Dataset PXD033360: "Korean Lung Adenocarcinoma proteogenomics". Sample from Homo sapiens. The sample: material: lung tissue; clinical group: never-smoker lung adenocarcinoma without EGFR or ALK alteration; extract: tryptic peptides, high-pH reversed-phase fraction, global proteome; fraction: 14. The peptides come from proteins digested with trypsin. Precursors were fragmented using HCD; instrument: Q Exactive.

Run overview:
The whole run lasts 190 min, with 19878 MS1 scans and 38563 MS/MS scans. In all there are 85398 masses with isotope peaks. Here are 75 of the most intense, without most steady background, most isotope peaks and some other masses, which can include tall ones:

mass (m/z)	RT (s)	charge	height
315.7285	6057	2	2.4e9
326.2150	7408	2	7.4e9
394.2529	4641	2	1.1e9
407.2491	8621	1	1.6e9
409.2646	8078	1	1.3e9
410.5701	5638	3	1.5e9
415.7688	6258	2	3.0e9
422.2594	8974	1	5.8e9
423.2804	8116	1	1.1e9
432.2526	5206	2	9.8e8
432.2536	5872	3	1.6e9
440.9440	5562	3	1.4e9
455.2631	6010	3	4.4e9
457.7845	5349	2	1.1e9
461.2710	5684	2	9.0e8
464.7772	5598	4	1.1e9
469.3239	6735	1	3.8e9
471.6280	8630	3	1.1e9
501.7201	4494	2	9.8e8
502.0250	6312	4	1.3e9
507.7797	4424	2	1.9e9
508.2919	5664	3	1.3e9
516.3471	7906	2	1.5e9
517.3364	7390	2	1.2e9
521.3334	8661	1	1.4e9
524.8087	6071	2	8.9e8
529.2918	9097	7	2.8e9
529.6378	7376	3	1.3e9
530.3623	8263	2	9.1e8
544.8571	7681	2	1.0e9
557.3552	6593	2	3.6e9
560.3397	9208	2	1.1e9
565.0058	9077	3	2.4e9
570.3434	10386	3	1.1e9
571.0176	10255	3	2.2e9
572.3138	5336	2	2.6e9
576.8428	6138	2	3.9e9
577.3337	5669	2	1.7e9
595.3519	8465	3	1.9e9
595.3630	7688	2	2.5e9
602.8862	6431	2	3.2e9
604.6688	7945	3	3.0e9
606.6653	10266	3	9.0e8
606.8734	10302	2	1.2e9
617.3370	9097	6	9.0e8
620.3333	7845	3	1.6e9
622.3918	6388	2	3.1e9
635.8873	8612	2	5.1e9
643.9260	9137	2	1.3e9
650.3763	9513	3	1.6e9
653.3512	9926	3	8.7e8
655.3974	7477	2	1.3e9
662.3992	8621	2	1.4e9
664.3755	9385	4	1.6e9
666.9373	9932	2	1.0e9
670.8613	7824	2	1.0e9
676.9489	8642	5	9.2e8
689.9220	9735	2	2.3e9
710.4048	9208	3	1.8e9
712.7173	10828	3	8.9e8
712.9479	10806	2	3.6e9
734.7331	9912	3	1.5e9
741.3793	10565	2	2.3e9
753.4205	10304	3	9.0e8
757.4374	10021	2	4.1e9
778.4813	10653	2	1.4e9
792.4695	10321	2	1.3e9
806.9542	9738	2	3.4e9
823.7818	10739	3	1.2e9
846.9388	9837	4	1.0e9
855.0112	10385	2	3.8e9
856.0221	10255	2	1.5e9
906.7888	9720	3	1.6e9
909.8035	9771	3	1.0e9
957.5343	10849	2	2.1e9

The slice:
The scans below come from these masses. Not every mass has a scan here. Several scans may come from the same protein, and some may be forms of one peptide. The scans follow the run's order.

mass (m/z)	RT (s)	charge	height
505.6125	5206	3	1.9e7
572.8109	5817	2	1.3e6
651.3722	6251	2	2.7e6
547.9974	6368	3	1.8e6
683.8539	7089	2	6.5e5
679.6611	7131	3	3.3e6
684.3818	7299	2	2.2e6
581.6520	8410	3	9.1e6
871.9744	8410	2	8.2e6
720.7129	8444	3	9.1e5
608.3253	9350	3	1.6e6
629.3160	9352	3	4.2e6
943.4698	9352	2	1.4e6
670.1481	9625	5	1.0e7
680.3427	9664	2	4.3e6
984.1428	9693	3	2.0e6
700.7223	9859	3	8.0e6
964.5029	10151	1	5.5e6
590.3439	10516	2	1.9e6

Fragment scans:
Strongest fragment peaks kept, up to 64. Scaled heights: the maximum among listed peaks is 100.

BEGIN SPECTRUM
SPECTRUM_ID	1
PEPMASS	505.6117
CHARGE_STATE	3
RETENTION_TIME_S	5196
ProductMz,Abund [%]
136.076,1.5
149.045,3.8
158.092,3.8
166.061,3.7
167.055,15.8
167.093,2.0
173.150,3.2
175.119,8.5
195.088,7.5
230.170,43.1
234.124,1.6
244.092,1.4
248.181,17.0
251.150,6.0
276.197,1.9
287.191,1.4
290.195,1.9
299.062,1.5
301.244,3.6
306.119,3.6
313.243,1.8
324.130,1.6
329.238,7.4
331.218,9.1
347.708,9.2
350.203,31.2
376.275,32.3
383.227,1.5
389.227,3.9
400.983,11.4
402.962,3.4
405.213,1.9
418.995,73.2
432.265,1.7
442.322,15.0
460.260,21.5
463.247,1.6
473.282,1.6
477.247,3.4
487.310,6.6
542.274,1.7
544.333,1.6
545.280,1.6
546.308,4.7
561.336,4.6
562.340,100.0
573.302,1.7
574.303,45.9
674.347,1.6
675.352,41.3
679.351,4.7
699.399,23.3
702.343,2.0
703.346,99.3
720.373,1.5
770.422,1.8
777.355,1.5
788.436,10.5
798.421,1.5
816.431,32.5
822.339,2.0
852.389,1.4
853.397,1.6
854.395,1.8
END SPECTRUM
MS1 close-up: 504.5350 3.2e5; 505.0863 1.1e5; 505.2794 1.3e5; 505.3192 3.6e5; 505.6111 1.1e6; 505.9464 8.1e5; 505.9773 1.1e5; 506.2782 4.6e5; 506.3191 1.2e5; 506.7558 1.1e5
Proposed sequence: [TMT6plex]-TENELHGEK[TMT6plex]
Confidence: 0.99
Protein: Angiotensin-converting enzyme (ACE, P12821)
Labelled peaks: 167.093 int HG-CO, 195.088 int HG, 230.170 whole tag, 244.092 int EN, 251.150 int LH, 306.119 int HGE-H2O, 324.130 int HGE, 331.218 b1, 350.203 y4++, 376.275 y1, 432.265 a2, 460.260 b2, 477.247 b6++, 487.310 y2-H2O, 544.333 y3-H2O, 546.308 a3, 562.340 y3, 574.303 b3, 675.352 a4, 699.399 y4, 703.346 b4, 788.436 a5, 798.421 b5-H2O, 816.431 b5

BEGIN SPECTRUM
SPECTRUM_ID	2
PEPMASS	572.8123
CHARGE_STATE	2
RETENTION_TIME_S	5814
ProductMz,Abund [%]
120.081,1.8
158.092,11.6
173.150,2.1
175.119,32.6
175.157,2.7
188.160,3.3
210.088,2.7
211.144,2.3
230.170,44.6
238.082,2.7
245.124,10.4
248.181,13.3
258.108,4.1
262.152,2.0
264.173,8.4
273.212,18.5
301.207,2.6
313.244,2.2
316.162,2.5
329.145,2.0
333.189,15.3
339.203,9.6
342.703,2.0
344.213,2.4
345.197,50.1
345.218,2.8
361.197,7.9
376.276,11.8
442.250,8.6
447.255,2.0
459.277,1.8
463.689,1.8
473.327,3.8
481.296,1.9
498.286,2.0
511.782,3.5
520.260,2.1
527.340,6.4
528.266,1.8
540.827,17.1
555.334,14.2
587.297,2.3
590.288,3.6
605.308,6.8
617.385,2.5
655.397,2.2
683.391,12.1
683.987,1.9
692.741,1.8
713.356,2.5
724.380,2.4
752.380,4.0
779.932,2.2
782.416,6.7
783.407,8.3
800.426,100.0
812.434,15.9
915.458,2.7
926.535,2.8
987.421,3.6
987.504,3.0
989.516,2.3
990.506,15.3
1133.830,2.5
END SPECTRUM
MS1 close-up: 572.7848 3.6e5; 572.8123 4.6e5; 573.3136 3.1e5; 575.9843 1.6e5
Proposed sequence: [TMT6plex]-DPIQEASR
Confidence: 0.99
Protein: FHF complex subunit HOOK-interacting protein 1A (FHIP1A, Q05DH4)
Labelled peaks: 158.092 y1-NH3, 175.119 y1, 211.144 int PI, 230.170 whole tag, 245.124 y2-NH3, 258.108 int QE, 262.152 y2, 316.162 y3-NH3, 329.145 int QEA, 333.189 y3, 339.203 int PIQ, 345.197 b1, 442.250 b2, 527.340 a3, 555.334 b3, 590.288 y5, 655.397 a4, 683.391 b4, 782.416 y7-H2O, 783.407 y7-NH3, 800.426 y7, 812.434 b5

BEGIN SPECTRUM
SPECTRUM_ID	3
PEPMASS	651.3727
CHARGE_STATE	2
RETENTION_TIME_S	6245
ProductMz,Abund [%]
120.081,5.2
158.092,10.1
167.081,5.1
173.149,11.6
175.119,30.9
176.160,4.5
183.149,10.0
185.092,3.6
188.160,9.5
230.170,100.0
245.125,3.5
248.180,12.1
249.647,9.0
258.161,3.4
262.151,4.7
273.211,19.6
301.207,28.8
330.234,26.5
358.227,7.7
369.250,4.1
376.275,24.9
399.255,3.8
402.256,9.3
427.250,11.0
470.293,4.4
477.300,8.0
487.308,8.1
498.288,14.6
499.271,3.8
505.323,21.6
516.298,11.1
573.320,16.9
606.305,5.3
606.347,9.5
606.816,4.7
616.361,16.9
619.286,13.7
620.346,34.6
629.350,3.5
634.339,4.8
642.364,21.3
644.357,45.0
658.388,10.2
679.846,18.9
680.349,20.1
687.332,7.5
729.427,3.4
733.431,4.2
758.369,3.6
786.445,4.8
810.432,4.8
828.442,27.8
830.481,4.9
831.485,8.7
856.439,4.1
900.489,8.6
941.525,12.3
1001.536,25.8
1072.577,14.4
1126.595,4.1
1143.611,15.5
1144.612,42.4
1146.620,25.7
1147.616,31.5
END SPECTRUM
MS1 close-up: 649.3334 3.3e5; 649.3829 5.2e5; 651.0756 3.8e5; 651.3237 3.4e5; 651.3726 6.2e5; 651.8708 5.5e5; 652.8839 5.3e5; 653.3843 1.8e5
Proposed sequence: [TMT6plex]-ATNGAPSLVSR
Confidence: 0.99
Protein: Caspase-10 (CASP10, Q92851)
Labelled peaks: 158.092 y1-NH3, 175.119 y1, 230.170 whole tag, 245.125 y2-NH3, 262.151 y2, 273.211 a1, 301.207 b1, 402.256 b2, 498.288 b3-H2O, 499.271 b3-NH3, 516.298 b3, 573.320 b4, 616.361 a5, 642.364 parent-H2O++, 644.357 b5, 658.388 y6, 729.427 y7, 786.445 y8, 810.432 b7-H2O, 828.442 b7, 900.489 y9, 941.525 b8, 1001.536 y10

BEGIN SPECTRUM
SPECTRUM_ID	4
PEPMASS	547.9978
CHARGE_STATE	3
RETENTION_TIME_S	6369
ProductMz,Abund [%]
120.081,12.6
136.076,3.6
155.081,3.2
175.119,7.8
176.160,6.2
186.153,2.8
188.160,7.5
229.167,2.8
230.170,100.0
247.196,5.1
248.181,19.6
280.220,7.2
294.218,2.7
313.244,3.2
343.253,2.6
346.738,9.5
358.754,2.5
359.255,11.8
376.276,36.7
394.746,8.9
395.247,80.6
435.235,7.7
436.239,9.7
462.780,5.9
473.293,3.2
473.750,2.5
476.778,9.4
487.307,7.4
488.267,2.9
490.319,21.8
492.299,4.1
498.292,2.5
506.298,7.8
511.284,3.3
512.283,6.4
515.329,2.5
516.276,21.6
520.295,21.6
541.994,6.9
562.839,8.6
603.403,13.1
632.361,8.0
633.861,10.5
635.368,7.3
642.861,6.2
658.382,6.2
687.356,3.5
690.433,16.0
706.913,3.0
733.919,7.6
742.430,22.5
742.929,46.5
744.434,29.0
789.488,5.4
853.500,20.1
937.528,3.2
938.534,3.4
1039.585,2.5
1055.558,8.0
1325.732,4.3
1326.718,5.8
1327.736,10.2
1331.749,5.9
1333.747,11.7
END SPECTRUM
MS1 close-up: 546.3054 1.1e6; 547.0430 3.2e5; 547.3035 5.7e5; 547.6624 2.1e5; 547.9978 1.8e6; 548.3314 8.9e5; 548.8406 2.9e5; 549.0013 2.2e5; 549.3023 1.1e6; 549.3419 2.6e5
Proposed sequence: [TMT6plex]-K[TMT6plex]SDYSLNK[TMT6plex]
Confidence: 0.99
Protein: Syndetin (VPS50, Q96JG6)
Labelled peaks: 136.076 immonium Y, 230.170 whole tag, 294.218 b1++, 376.276 y1, 395.247 b3++, 473.293 y2-NH3, 476.778 b4++, 490.319 y2, 520.295 b5++, 541.994 parent-H2O+++, 603.403 y3, 633.861 b7++, 690.433 y4, 789.488 b3, 853.500 y5, 1039.585 b5, 1055.558 y7

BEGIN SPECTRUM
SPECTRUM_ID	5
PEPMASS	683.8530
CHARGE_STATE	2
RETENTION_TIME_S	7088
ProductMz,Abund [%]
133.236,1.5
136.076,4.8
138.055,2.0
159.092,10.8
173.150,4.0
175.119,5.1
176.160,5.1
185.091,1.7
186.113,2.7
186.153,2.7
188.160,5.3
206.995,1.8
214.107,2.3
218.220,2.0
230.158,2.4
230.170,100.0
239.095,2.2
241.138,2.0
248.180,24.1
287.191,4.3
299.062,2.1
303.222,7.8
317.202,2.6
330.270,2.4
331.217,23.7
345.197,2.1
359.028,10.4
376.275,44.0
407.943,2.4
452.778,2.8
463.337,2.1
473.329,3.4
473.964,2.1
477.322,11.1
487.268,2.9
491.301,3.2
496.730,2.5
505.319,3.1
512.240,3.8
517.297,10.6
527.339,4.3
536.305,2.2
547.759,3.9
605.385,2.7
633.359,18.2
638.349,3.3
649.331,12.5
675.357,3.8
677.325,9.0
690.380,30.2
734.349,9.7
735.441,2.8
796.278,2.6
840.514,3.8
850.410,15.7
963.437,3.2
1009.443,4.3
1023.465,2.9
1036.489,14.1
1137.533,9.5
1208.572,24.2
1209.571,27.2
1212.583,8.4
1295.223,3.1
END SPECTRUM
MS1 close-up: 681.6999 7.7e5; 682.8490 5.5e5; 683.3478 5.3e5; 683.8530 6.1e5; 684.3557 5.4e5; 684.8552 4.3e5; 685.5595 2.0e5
Proposed sequence: [TMT6plex]-TWC[Carbamidomethyl]GPC[Carbamidomethyl]K[TMT6plex]
Confidence: 0.99
Protein: Thioredoxin (TXN, P10599)
Labelled peaks: 159.092 immonium W, 230.170 whole tag, 303.222 a1, 331.217 b1, 376.275 y1, 517.297 b2, 536.305 y2, 633.359 y3, 649.331 a3, 677.325 b3, 690.380 y4, 734.349 b4, 850.410 y5, 1036.489 y6

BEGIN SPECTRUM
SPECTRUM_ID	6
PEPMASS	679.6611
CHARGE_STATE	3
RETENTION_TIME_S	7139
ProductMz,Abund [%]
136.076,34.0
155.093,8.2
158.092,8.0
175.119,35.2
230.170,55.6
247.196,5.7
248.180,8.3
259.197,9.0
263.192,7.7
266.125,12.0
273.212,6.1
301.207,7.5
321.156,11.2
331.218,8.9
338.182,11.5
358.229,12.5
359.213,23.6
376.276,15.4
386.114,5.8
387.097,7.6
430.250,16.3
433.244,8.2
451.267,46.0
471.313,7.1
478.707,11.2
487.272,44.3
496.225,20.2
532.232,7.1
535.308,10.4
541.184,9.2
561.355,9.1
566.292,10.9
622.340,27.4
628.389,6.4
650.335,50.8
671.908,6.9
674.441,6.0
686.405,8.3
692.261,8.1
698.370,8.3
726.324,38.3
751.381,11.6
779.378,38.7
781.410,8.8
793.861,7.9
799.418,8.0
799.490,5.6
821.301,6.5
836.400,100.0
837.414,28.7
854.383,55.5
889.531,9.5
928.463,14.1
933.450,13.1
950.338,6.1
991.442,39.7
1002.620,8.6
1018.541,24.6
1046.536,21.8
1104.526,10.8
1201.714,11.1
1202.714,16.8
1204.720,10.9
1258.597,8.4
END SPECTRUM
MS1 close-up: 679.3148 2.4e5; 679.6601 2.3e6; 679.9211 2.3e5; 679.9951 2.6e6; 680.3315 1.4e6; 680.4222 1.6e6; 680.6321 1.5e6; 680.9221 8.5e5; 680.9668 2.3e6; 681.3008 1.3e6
Proposed sequence: [TMT6plex]-EAGYEGPLHQC[Carbamidomethyl]DIYR
Confidence: 0.99
Protein: Angiotensin-converting enzyme (ACE, P12821)
Labelled peaks: 136.076 immonium Y, 158.092 y1-NH3, 175.119 y1, 230.170 whole tag, 266.125 int HQ, 321.156 y2-NH3, 331.218 a1, 338.182 y2, 359.213 b1, 430.250 b2, 451.267 y3, 487.272 b3, 496.225 y7++, 541.184 int HQC[Carbamidomethyl]D, 566.292 y4, 622.340 a4, 650.335 b4, 726.324 y5, 751.381 a5, 779.378 b5, 793.861 b12++, 836.400 b6, 854.383 y6, 933.450 b7, 991.442 y7, 1018.541 a8, 1046.536 b8, 1104.526 y8, 1258.597 y10
Likely interfering peptide: [TMT6plex]-QLSQLGQK[TMT6plex] (2+, m/z 680.42): 376.276 y1, 471.313 b2, 561.355 y3, 674.441 y4, 686.405 b4, 799.490 b5, 889.531 y6, 1002.620 y7

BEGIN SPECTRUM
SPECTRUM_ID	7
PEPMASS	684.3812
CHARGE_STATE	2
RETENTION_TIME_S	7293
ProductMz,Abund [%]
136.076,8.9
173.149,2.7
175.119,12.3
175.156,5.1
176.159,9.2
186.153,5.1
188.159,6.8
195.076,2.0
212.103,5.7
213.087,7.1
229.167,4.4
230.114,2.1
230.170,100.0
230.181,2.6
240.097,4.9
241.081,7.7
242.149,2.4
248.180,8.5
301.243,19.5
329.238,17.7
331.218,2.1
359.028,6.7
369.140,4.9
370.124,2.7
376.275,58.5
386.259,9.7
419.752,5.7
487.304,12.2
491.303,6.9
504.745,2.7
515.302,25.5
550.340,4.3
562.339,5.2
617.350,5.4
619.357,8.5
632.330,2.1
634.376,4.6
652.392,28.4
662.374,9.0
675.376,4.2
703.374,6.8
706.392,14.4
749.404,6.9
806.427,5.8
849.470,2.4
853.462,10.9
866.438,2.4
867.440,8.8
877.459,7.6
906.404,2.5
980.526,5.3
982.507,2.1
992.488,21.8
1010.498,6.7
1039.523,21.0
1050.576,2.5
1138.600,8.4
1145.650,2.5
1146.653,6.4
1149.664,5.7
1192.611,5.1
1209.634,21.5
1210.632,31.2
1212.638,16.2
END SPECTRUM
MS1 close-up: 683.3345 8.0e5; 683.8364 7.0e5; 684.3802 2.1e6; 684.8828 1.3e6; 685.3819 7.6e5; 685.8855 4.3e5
Proposed sequence: [TMT6plex]-VGEFSGAN[Deamidated]K[TMT6plex]
Confidence: 0.99
Protein: Thioredoxin (TXN, P10599)
Labelled peaks: 230.170 whole tag, 301.243 a1, 329.238 b1, 376.275 y1, 386.259 b2, 487.304 a3, 491.303 y2, 515.302 b3, 562.339 y3, 619.357 y4, 634.376 a4, 662.374 b4, 675.376 parent-H2O++, 706.392 y5, 749.404 b5, 806.427 b6, 849.470 a7, 853.462 y6, 877.459 b7, 982.507 y7, 992.488 b8, 1039.523 y8

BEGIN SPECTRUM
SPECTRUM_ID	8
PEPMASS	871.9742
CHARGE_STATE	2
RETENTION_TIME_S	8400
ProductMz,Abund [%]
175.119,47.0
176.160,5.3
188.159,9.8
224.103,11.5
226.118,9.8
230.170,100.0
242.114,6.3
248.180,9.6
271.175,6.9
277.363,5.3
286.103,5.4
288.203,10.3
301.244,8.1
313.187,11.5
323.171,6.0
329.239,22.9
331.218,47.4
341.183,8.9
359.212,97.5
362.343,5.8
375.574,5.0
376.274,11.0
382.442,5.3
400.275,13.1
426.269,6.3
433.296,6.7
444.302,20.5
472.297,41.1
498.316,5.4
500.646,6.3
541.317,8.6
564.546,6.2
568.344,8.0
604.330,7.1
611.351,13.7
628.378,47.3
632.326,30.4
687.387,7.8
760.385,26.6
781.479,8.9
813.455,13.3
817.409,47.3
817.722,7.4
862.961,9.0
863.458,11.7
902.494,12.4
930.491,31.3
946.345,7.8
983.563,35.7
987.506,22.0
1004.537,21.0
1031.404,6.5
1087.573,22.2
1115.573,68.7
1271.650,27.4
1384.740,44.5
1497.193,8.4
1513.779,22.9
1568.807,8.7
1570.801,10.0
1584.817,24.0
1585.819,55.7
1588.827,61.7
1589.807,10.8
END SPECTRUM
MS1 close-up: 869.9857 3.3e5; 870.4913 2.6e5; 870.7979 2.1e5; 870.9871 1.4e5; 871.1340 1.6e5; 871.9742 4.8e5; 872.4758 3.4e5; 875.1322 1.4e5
Proposed sequence: [TMT6plex]-ELC[Carbamidomethyl]QGLGQPGSVLR
Confidence: 0.99
Protein: Ribonuclease inhibitor (RNH1, P13489)
Labelled peaks: 175.119 y1, 224.103 int PGS-H2O, 226.118 int QP, 230.170 whole tag, 242.114 int PGS, 271.175 y2-NH3, 288.203 y2, 331.218 a1, 341.183 int PGSV, 359.212 b1, 444.302 a2, 472.297 b2, 604.330 a3, 611.351 y6-NH3, 628.378 y6, 632.326 b3, 760.385 b4, 813.455 y8, 817.409 b5, 862.961 parent-H2O++, 863.458 parent-NH3++, 902.494 a6, 930.491 b6, 983.563 y10, 987.506 b7, 1087.573 a8, 1115.573 b8, 1271.650 y12, 1384.740 y13

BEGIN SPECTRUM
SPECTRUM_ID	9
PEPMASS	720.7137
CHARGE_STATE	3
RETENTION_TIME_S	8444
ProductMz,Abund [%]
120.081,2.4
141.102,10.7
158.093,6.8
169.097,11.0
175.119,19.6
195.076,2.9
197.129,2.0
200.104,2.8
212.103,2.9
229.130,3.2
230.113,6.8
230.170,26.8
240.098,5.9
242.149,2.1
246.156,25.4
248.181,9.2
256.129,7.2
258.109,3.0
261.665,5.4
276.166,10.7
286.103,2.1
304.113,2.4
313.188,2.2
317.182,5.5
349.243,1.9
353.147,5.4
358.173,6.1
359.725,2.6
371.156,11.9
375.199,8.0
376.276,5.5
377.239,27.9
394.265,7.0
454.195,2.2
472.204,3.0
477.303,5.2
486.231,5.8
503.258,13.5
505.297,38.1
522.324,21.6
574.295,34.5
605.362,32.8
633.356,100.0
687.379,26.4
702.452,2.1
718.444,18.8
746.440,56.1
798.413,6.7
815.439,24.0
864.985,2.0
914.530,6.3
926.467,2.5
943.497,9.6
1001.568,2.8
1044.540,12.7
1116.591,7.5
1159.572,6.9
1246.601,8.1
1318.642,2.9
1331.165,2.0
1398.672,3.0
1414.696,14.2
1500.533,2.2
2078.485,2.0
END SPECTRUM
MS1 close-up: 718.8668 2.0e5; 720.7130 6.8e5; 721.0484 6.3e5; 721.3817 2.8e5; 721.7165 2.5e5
Proposed sequence: [TMT6plex]-FQQIPASDTQQLAQEAR
Confidence: 0.99
Protein: Regulator of G-protein signaling 14 (RGS14, O43566)
Labelled peaks: 120.081 immonium F, 141.102 int PA-CO, 158.093 y1-NH3, 169.097 int PA, 175.119 y1, 200.104 int AQ, 212.103 int TQ-H2O, 229.130 y2-NH3, 230.113 int TQ, 230.170 whole tag, 240.098 int QE-H2O, 242.149 int QI, 246.156 y2, 256.129 int PAS, 258.109 int QE, 286.103 int SDT-H2O, 304.113 int SDT, 313.188 int QLA, 349.243 a1, 358.173 y3-NH3, 371.156 int PASD, 375.199 y3, 377.239 b1, 472.204 int PASDT, 477.303 a2, 486.231 y4-NH3, 503.258 y4, 505.297 b2, 574.295 y5, 605.362 a3, 633.356 b3, 687.379 y6, 718.444 a4, 746.440 b4, 798.413 y7-NH3, 815.439 y7, 914.530 b6, 926.467 y8-NH3, 943.497 y8, 1001.568 b7, 1044.540 y9, 1116.591 b8, 1159.572 y10, 1246.601 y11, 1414.696 y13

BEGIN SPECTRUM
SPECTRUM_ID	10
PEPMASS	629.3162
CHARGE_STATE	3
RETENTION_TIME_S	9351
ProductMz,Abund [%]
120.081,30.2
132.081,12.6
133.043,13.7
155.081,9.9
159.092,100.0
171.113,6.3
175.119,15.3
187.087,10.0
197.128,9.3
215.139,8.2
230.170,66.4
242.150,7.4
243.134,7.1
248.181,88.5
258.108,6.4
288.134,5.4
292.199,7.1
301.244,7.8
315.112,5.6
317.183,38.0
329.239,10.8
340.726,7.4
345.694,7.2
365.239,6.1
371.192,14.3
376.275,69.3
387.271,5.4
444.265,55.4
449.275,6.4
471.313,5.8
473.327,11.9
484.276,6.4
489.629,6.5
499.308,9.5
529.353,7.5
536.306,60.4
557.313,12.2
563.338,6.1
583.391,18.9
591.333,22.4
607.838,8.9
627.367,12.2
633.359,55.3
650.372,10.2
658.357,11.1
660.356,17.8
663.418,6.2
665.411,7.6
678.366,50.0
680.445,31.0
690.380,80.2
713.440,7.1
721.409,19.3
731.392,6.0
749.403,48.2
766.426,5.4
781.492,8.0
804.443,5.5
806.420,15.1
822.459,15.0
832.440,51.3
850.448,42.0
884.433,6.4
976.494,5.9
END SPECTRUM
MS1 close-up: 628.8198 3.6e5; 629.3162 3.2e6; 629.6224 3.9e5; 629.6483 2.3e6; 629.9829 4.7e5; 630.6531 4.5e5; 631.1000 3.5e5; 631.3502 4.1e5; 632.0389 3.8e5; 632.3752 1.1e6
Relative to scan 5, this peptide measures about 519.24 Da heavier. Recurring here: scan 5's y1, y2, y3 and y4. Shifted by that mass: scan 5's b1 to 850.448 (b6 here).
Proposed sequence: [TMT6plex]-VDFSATWC[Carbamidomethyl]GPC[Carbamidomethyl]K[TMT6plex]
Confidence: 0.99
Protein: Thioredoxin (TXN, P10599)
Labelled peaks: 120.081 immonium F, 133.043 immonium C(cam), 155.081 int GP, 159.092 immonium W, 230.170 whole tag, 288.134 int TW, 301.244 a1, 315.112 int C[Carbamidomethyl]GP, 317.183 y3++, 329.239 b1, 345.694 y4++, 376.275 y1, 444.265 b2, 536.306 y2, 563.338 a3, 591.333 b3, 633.359 y3, 650.372 a4, 660.356 b4-H2O, 678.366 b4, 690.380 y4, 721.409 a5, 731.392 b5-H2O, 749.403 b5, 822.459 a6, 832.440 b6-H2O, 850.448 b6

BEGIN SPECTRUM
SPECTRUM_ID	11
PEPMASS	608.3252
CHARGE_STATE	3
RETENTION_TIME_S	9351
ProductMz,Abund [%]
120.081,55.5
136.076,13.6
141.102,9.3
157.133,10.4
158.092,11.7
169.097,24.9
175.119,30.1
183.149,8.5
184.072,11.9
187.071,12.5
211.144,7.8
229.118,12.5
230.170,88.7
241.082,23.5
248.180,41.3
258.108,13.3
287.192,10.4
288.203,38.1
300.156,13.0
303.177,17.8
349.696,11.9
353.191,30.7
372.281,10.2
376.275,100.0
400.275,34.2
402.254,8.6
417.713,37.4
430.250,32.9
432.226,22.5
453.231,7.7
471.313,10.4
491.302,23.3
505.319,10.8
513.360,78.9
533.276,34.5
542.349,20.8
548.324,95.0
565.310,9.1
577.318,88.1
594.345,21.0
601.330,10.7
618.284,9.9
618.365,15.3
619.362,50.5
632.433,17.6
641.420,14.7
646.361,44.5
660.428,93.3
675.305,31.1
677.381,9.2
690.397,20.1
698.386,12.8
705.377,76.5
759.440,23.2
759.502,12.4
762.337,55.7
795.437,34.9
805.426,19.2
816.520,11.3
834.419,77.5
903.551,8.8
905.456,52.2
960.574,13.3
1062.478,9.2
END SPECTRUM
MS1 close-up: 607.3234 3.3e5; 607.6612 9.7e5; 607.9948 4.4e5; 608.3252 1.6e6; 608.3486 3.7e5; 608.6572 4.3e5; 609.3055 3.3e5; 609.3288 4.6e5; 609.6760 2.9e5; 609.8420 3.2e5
Proposed sequence: [TMT6plex]-T[Formyl]AFQEALDAAGDK[TMT6plex]
Confidence: 0.85
Alternatives: something unlisted, probability 0.15
Protein: Thioredoxin (TXN, P10599)
Labelled peaks: 120.081 immonium F, 230.170 whole tag, 258.108 int DAA, 300.156 int ALD, 376.275 y1, 402.254 a2, 430.250 b2, 491.302 y2, 548.324 y3, 577.318 b3, 619.362 y4, 677.381 a4, 690.397 y5, 705.377 b4, 805.426 y6, 834.419 b5, 905.456 b6

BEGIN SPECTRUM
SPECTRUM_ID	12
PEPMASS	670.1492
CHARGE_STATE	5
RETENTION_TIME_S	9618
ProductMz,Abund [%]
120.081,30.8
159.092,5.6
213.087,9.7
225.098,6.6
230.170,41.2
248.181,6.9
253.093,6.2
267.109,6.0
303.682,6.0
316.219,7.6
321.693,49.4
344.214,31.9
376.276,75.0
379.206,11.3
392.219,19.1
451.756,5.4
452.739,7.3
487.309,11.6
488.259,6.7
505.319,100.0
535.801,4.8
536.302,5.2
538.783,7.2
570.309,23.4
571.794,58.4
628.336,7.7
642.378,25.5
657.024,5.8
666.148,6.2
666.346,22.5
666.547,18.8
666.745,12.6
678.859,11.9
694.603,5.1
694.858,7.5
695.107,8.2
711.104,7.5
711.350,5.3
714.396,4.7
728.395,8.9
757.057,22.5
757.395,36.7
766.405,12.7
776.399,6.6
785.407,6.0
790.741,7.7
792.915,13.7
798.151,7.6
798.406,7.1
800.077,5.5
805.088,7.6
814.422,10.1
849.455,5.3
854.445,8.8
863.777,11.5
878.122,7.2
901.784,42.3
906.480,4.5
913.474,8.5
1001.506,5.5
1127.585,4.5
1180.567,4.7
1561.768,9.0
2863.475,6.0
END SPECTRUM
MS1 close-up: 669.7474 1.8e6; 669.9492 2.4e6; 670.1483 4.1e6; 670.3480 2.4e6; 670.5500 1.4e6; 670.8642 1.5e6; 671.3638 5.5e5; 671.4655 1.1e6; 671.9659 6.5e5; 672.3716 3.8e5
Proposed sequence: [TMT6plex]-NPEGRFPDLTVELNRWDTAFDHEK[TMT6plex] with an M+2 precursor
Confidence: 0.99
Protein: DNA mismatch repair protein Msh6 (MSH6, P52701)
Labelled peaks: 120.081 immonium F, 159.092 immonium W, 213.087 int PD, 225.098 int DH-CO, 230.170 whole tag, 253.093 int DH, 267.109 int HE, 316.219 a1, 321.693 y3++, 344.214 b1, 376.276 y1, 379.206 y4++, 392.219 b5++, 452.739 y5++, 487.309 y2-H2O, 488.259 y6++, 505.319 y2, 538.783 y7++, 570.309 b3, 571.794 b8++, 628.336 b9++, 642.378 y3, 666.148 parent-H2O^5, 666.346 parent-NH3^5, 666.547 parent-NH3^5 isotope, 666.745 parent-NH3^5 2nd isotope, 678.859 b10++, 728.395 b11++, 757.057 b17+++, 757.395 b17+++ isotope, 766.405 b5-NH3, 790.741 b18+++, 792.915 b12++, 814.422 b19+++, 849.455 b13++, 901.784 b21+++, 906.480 b14++, 913.474 b6-NH3

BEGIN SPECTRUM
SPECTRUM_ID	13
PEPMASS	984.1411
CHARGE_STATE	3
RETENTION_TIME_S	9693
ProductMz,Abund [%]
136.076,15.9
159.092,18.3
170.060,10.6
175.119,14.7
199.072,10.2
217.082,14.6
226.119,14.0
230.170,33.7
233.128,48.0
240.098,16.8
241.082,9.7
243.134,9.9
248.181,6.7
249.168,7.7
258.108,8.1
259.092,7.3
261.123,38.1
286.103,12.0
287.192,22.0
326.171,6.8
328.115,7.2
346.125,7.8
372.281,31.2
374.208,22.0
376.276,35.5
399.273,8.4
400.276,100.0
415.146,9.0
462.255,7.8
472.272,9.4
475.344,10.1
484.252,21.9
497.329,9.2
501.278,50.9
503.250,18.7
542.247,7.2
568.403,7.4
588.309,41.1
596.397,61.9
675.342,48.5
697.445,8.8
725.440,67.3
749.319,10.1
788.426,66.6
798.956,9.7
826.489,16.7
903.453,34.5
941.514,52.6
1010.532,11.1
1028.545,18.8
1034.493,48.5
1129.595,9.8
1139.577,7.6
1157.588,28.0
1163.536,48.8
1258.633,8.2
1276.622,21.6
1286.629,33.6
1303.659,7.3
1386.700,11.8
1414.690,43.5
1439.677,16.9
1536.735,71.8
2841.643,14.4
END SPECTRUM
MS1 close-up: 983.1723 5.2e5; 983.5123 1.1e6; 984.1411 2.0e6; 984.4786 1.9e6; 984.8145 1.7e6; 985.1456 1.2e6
Proposed sequence: [TMT6plex]-GIPVETDSEEQPYLEMDLSSPQTR
Confidence: 0.99
Protein: Caspase-8 (CASP8, Q14790)
Labelled peaks: 136.076 immonium Y, 175.119 y1, 199.072 int TD-H2O, 217.082 int TD, 226.119 int QP, 230.170 whole tag, 233.128 int PY-CO, 240.098 int EQ-H2O, 241.082 int EE-H2O, 243.134 int LE, 258.108 int EQ, 259.092 int EE, 261.123 int PY, 287.192 b1, 326.171 int PVE, 328.115 int ETD-H2O, 346.125 int ETD, 372.281 a2, 374.208 int PYL, 400.276 b2, 484.252 y4-NH3, 497.329 b3, 501.278 y4, 503.250 int PYLE, 542.247 int PVETD, 568.403 a4, 588.309 y5, 596.397 b4, 675.342 y6, 697.445 a5, 725.440 b5, 749.319 int PYLEMD, 788.426 y7, 826.489 b6, 903.453 y8, 941.514 b7, 1010.532 b8-H2O, 1028.545 b8, 1034.493 y9, 1129.595 a9, 1139.577 b9-H2O, 1157.588 b9, 1163.536 y10, 1258.633 a10, 1276.622 y11, 1286.629 b10, 1386.700 a11, 1414.690 b11, 1439.677 y12, 1536.735 y13

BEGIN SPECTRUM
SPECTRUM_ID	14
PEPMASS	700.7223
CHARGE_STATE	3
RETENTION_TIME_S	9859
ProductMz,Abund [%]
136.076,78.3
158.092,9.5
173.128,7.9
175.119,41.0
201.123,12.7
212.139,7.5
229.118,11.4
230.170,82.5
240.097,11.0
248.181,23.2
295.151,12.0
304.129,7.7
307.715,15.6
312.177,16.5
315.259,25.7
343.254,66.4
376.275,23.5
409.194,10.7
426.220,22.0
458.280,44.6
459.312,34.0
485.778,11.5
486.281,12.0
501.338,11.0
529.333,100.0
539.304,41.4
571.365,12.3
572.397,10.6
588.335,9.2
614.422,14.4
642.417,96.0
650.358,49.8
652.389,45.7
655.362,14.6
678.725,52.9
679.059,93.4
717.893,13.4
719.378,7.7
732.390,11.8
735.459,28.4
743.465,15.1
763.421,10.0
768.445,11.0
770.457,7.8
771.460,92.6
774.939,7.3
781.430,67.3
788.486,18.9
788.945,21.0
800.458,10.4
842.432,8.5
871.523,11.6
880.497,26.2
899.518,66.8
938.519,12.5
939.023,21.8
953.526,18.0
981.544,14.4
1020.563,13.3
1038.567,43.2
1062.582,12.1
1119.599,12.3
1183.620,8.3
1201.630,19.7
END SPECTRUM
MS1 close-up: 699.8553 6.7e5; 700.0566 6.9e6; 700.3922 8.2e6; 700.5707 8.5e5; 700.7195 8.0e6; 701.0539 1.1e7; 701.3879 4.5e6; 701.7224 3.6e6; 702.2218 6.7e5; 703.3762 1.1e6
Proposed sequence: [TMT6plex]-LWIEQYGTVEILNHR
Confidence: 0.99
Protein: Oxysterol-binding protein-related protein 2 (OSBPL2, Q9H1P3)
Labelled peaks: 136.076 immonium Y, 158.092 y1-NH3, 173.128 int TV-CO, 175.119 y1, 201.123 int TV, 229.118 int VE, 230.170 whole tag, 295.151 y2-NH3, 312.177 y2, 315.259 a1, 343.254 b1, 409.194 y3-NH3, 426.220 y3, 501.338 a2, 529.333 b2, 539.304 y4, 614.422 a3, 642.417 b3, 652.389 y5, 743.465 a4, 763.421 y6-H2O, 771.460 b4, 781.430 y6, 871.523 a5, 880.497 y7, 899.518 b5, 981.544 y8, 1020.563 y9-H2O, 1038.567 y9, 1062.582 b6, 1119.599 b7, 1183.620 y10-H2O, 1201.630 y10

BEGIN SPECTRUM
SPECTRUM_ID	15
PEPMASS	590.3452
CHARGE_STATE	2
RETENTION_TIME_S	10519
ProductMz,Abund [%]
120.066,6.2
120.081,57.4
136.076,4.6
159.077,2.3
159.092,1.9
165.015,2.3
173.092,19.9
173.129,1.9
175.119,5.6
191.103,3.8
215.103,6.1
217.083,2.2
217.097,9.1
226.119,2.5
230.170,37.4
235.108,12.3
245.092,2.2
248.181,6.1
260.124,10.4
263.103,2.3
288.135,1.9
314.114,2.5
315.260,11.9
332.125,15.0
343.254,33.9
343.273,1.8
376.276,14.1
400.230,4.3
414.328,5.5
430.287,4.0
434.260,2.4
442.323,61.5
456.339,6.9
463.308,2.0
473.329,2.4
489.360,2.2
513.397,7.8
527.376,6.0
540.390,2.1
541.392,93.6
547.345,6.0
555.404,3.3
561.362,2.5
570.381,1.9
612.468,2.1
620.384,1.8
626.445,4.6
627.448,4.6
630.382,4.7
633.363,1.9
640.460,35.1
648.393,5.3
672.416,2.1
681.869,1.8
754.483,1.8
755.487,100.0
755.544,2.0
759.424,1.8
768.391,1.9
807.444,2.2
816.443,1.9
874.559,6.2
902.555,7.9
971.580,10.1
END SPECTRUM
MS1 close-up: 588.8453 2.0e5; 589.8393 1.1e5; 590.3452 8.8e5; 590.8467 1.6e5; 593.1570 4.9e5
Proposed sequence: [TMT6plex]-LVVVDFSAT
Confidence: 0.99
Protein: Thioredoxin (TXN, P10599)
Labelled peaks: 120.066 y1, 120.081 immonium F, 159.077 int SA, 173.092 y2-H2O, 191.103 y2, 215.103 int VD, 217.097 int FS-H2O, 230.170 whole tag, 235.108 int FS, 260.124 y3-H2O, 263.103 int DF, 315.260 a1, 343.254 b1, 414.328 a2, 442.323 b2, 513.397 a3, 541.392 b3, 612.468 a4, 640.460 b4, 755.487 b5, 874.559 a6, 902.555 b6, 971.580 b7-H2O

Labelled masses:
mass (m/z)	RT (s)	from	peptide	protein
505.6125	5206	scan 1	[TMT6plex]-TENELHGEK[TMT6plex]	ACE
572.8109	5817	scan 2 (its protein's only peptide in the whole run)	[TMT6plex]-DPIQEASR	FHIP1A (rests on one peptide)
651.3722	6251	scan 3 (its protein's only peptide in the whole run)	[TMT6plex]-ATNGAPSLVSR	CASP10 (rests on one peptide)
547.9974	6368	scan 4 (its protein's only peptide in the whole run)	[TMT6plex]-K[TMT6plex]SDYSLNK[TMT6plex]	VPS50 (rests on one peptide)
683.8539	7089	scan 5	[TMT6plex]-TWC[Carbamidomethyl]GPC[Carbamidomethyl]K[TMT6plex]	TXN
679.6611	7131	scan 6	[TMT6plex]-EAGYEGPLHQC[Carbamidomethyl]DIYR	ACE
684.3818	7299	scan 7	[TMT6plex]-VGEFSGAN[Deamidated]K[TMT6plex]	TXN
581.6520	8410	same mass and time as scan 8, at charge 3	[TMT6plex]-ELC[Carbamidomethyl]QGLGQPGSVLR	RNH1
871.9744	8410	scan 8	[TMT6plex]-ELC[Carbamidomethyl]QGLGQPGSVLR	RNH1
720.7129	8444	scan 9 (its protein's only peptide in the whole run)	[TMT6plex]-FQQIPASDTQQLAQEAR	RGS14 (rests on one peptide)
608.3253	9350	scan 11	[TMT6plex]-T[Formyl]AFQEALDAAGDK[TMT6plex]	TXN
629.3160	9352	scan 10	[TMT6plex]-VDFSATWC[Carbamidomethyl]GPC[Carbamidomethyl]K[TMT6plex]	TXN
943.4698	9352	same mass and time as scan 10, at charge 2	[TMT6plex]-VDFSATWC[Carbamidomethyl]GPC[Carbamidomethyl]K[TMT6plex]	TXN
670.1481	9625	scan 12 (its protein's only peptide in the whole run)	[TMT6plex]-NPEGRFPDLTVELNRWDTAFDHEK[TMT6plex] with an M+2 precursor	MSH6 (rests on one peptide)
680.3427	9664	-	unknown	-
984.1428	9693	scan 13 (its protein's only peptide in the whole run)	[TMT6plex]-GIPVETDSEEQPYLEMDLSSPQTR	CASP8 (rests on one peptide)
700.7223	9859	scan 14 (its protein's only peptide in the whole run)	[TMT6plex]-LWIEQYGTVEILNHR	OSBPL2 (rests on one peptide)
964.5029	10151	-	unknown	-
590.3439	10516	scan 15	[TMT6plex]-LVVVDFSAT	TXN

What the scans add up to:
- Scans 1 and 6: 2 peptides of Angiotensin-converting enzyme (ACE, P12821). These scans cover residues 547-561 and 1210-1218 of its 1306 residues.
- Scans 5, 7, 10, 11 and 15: 5 peptides of Thioredoxin (TXN, P10599). These scans cover residues 9-36 and 86-94 of its 105 residues.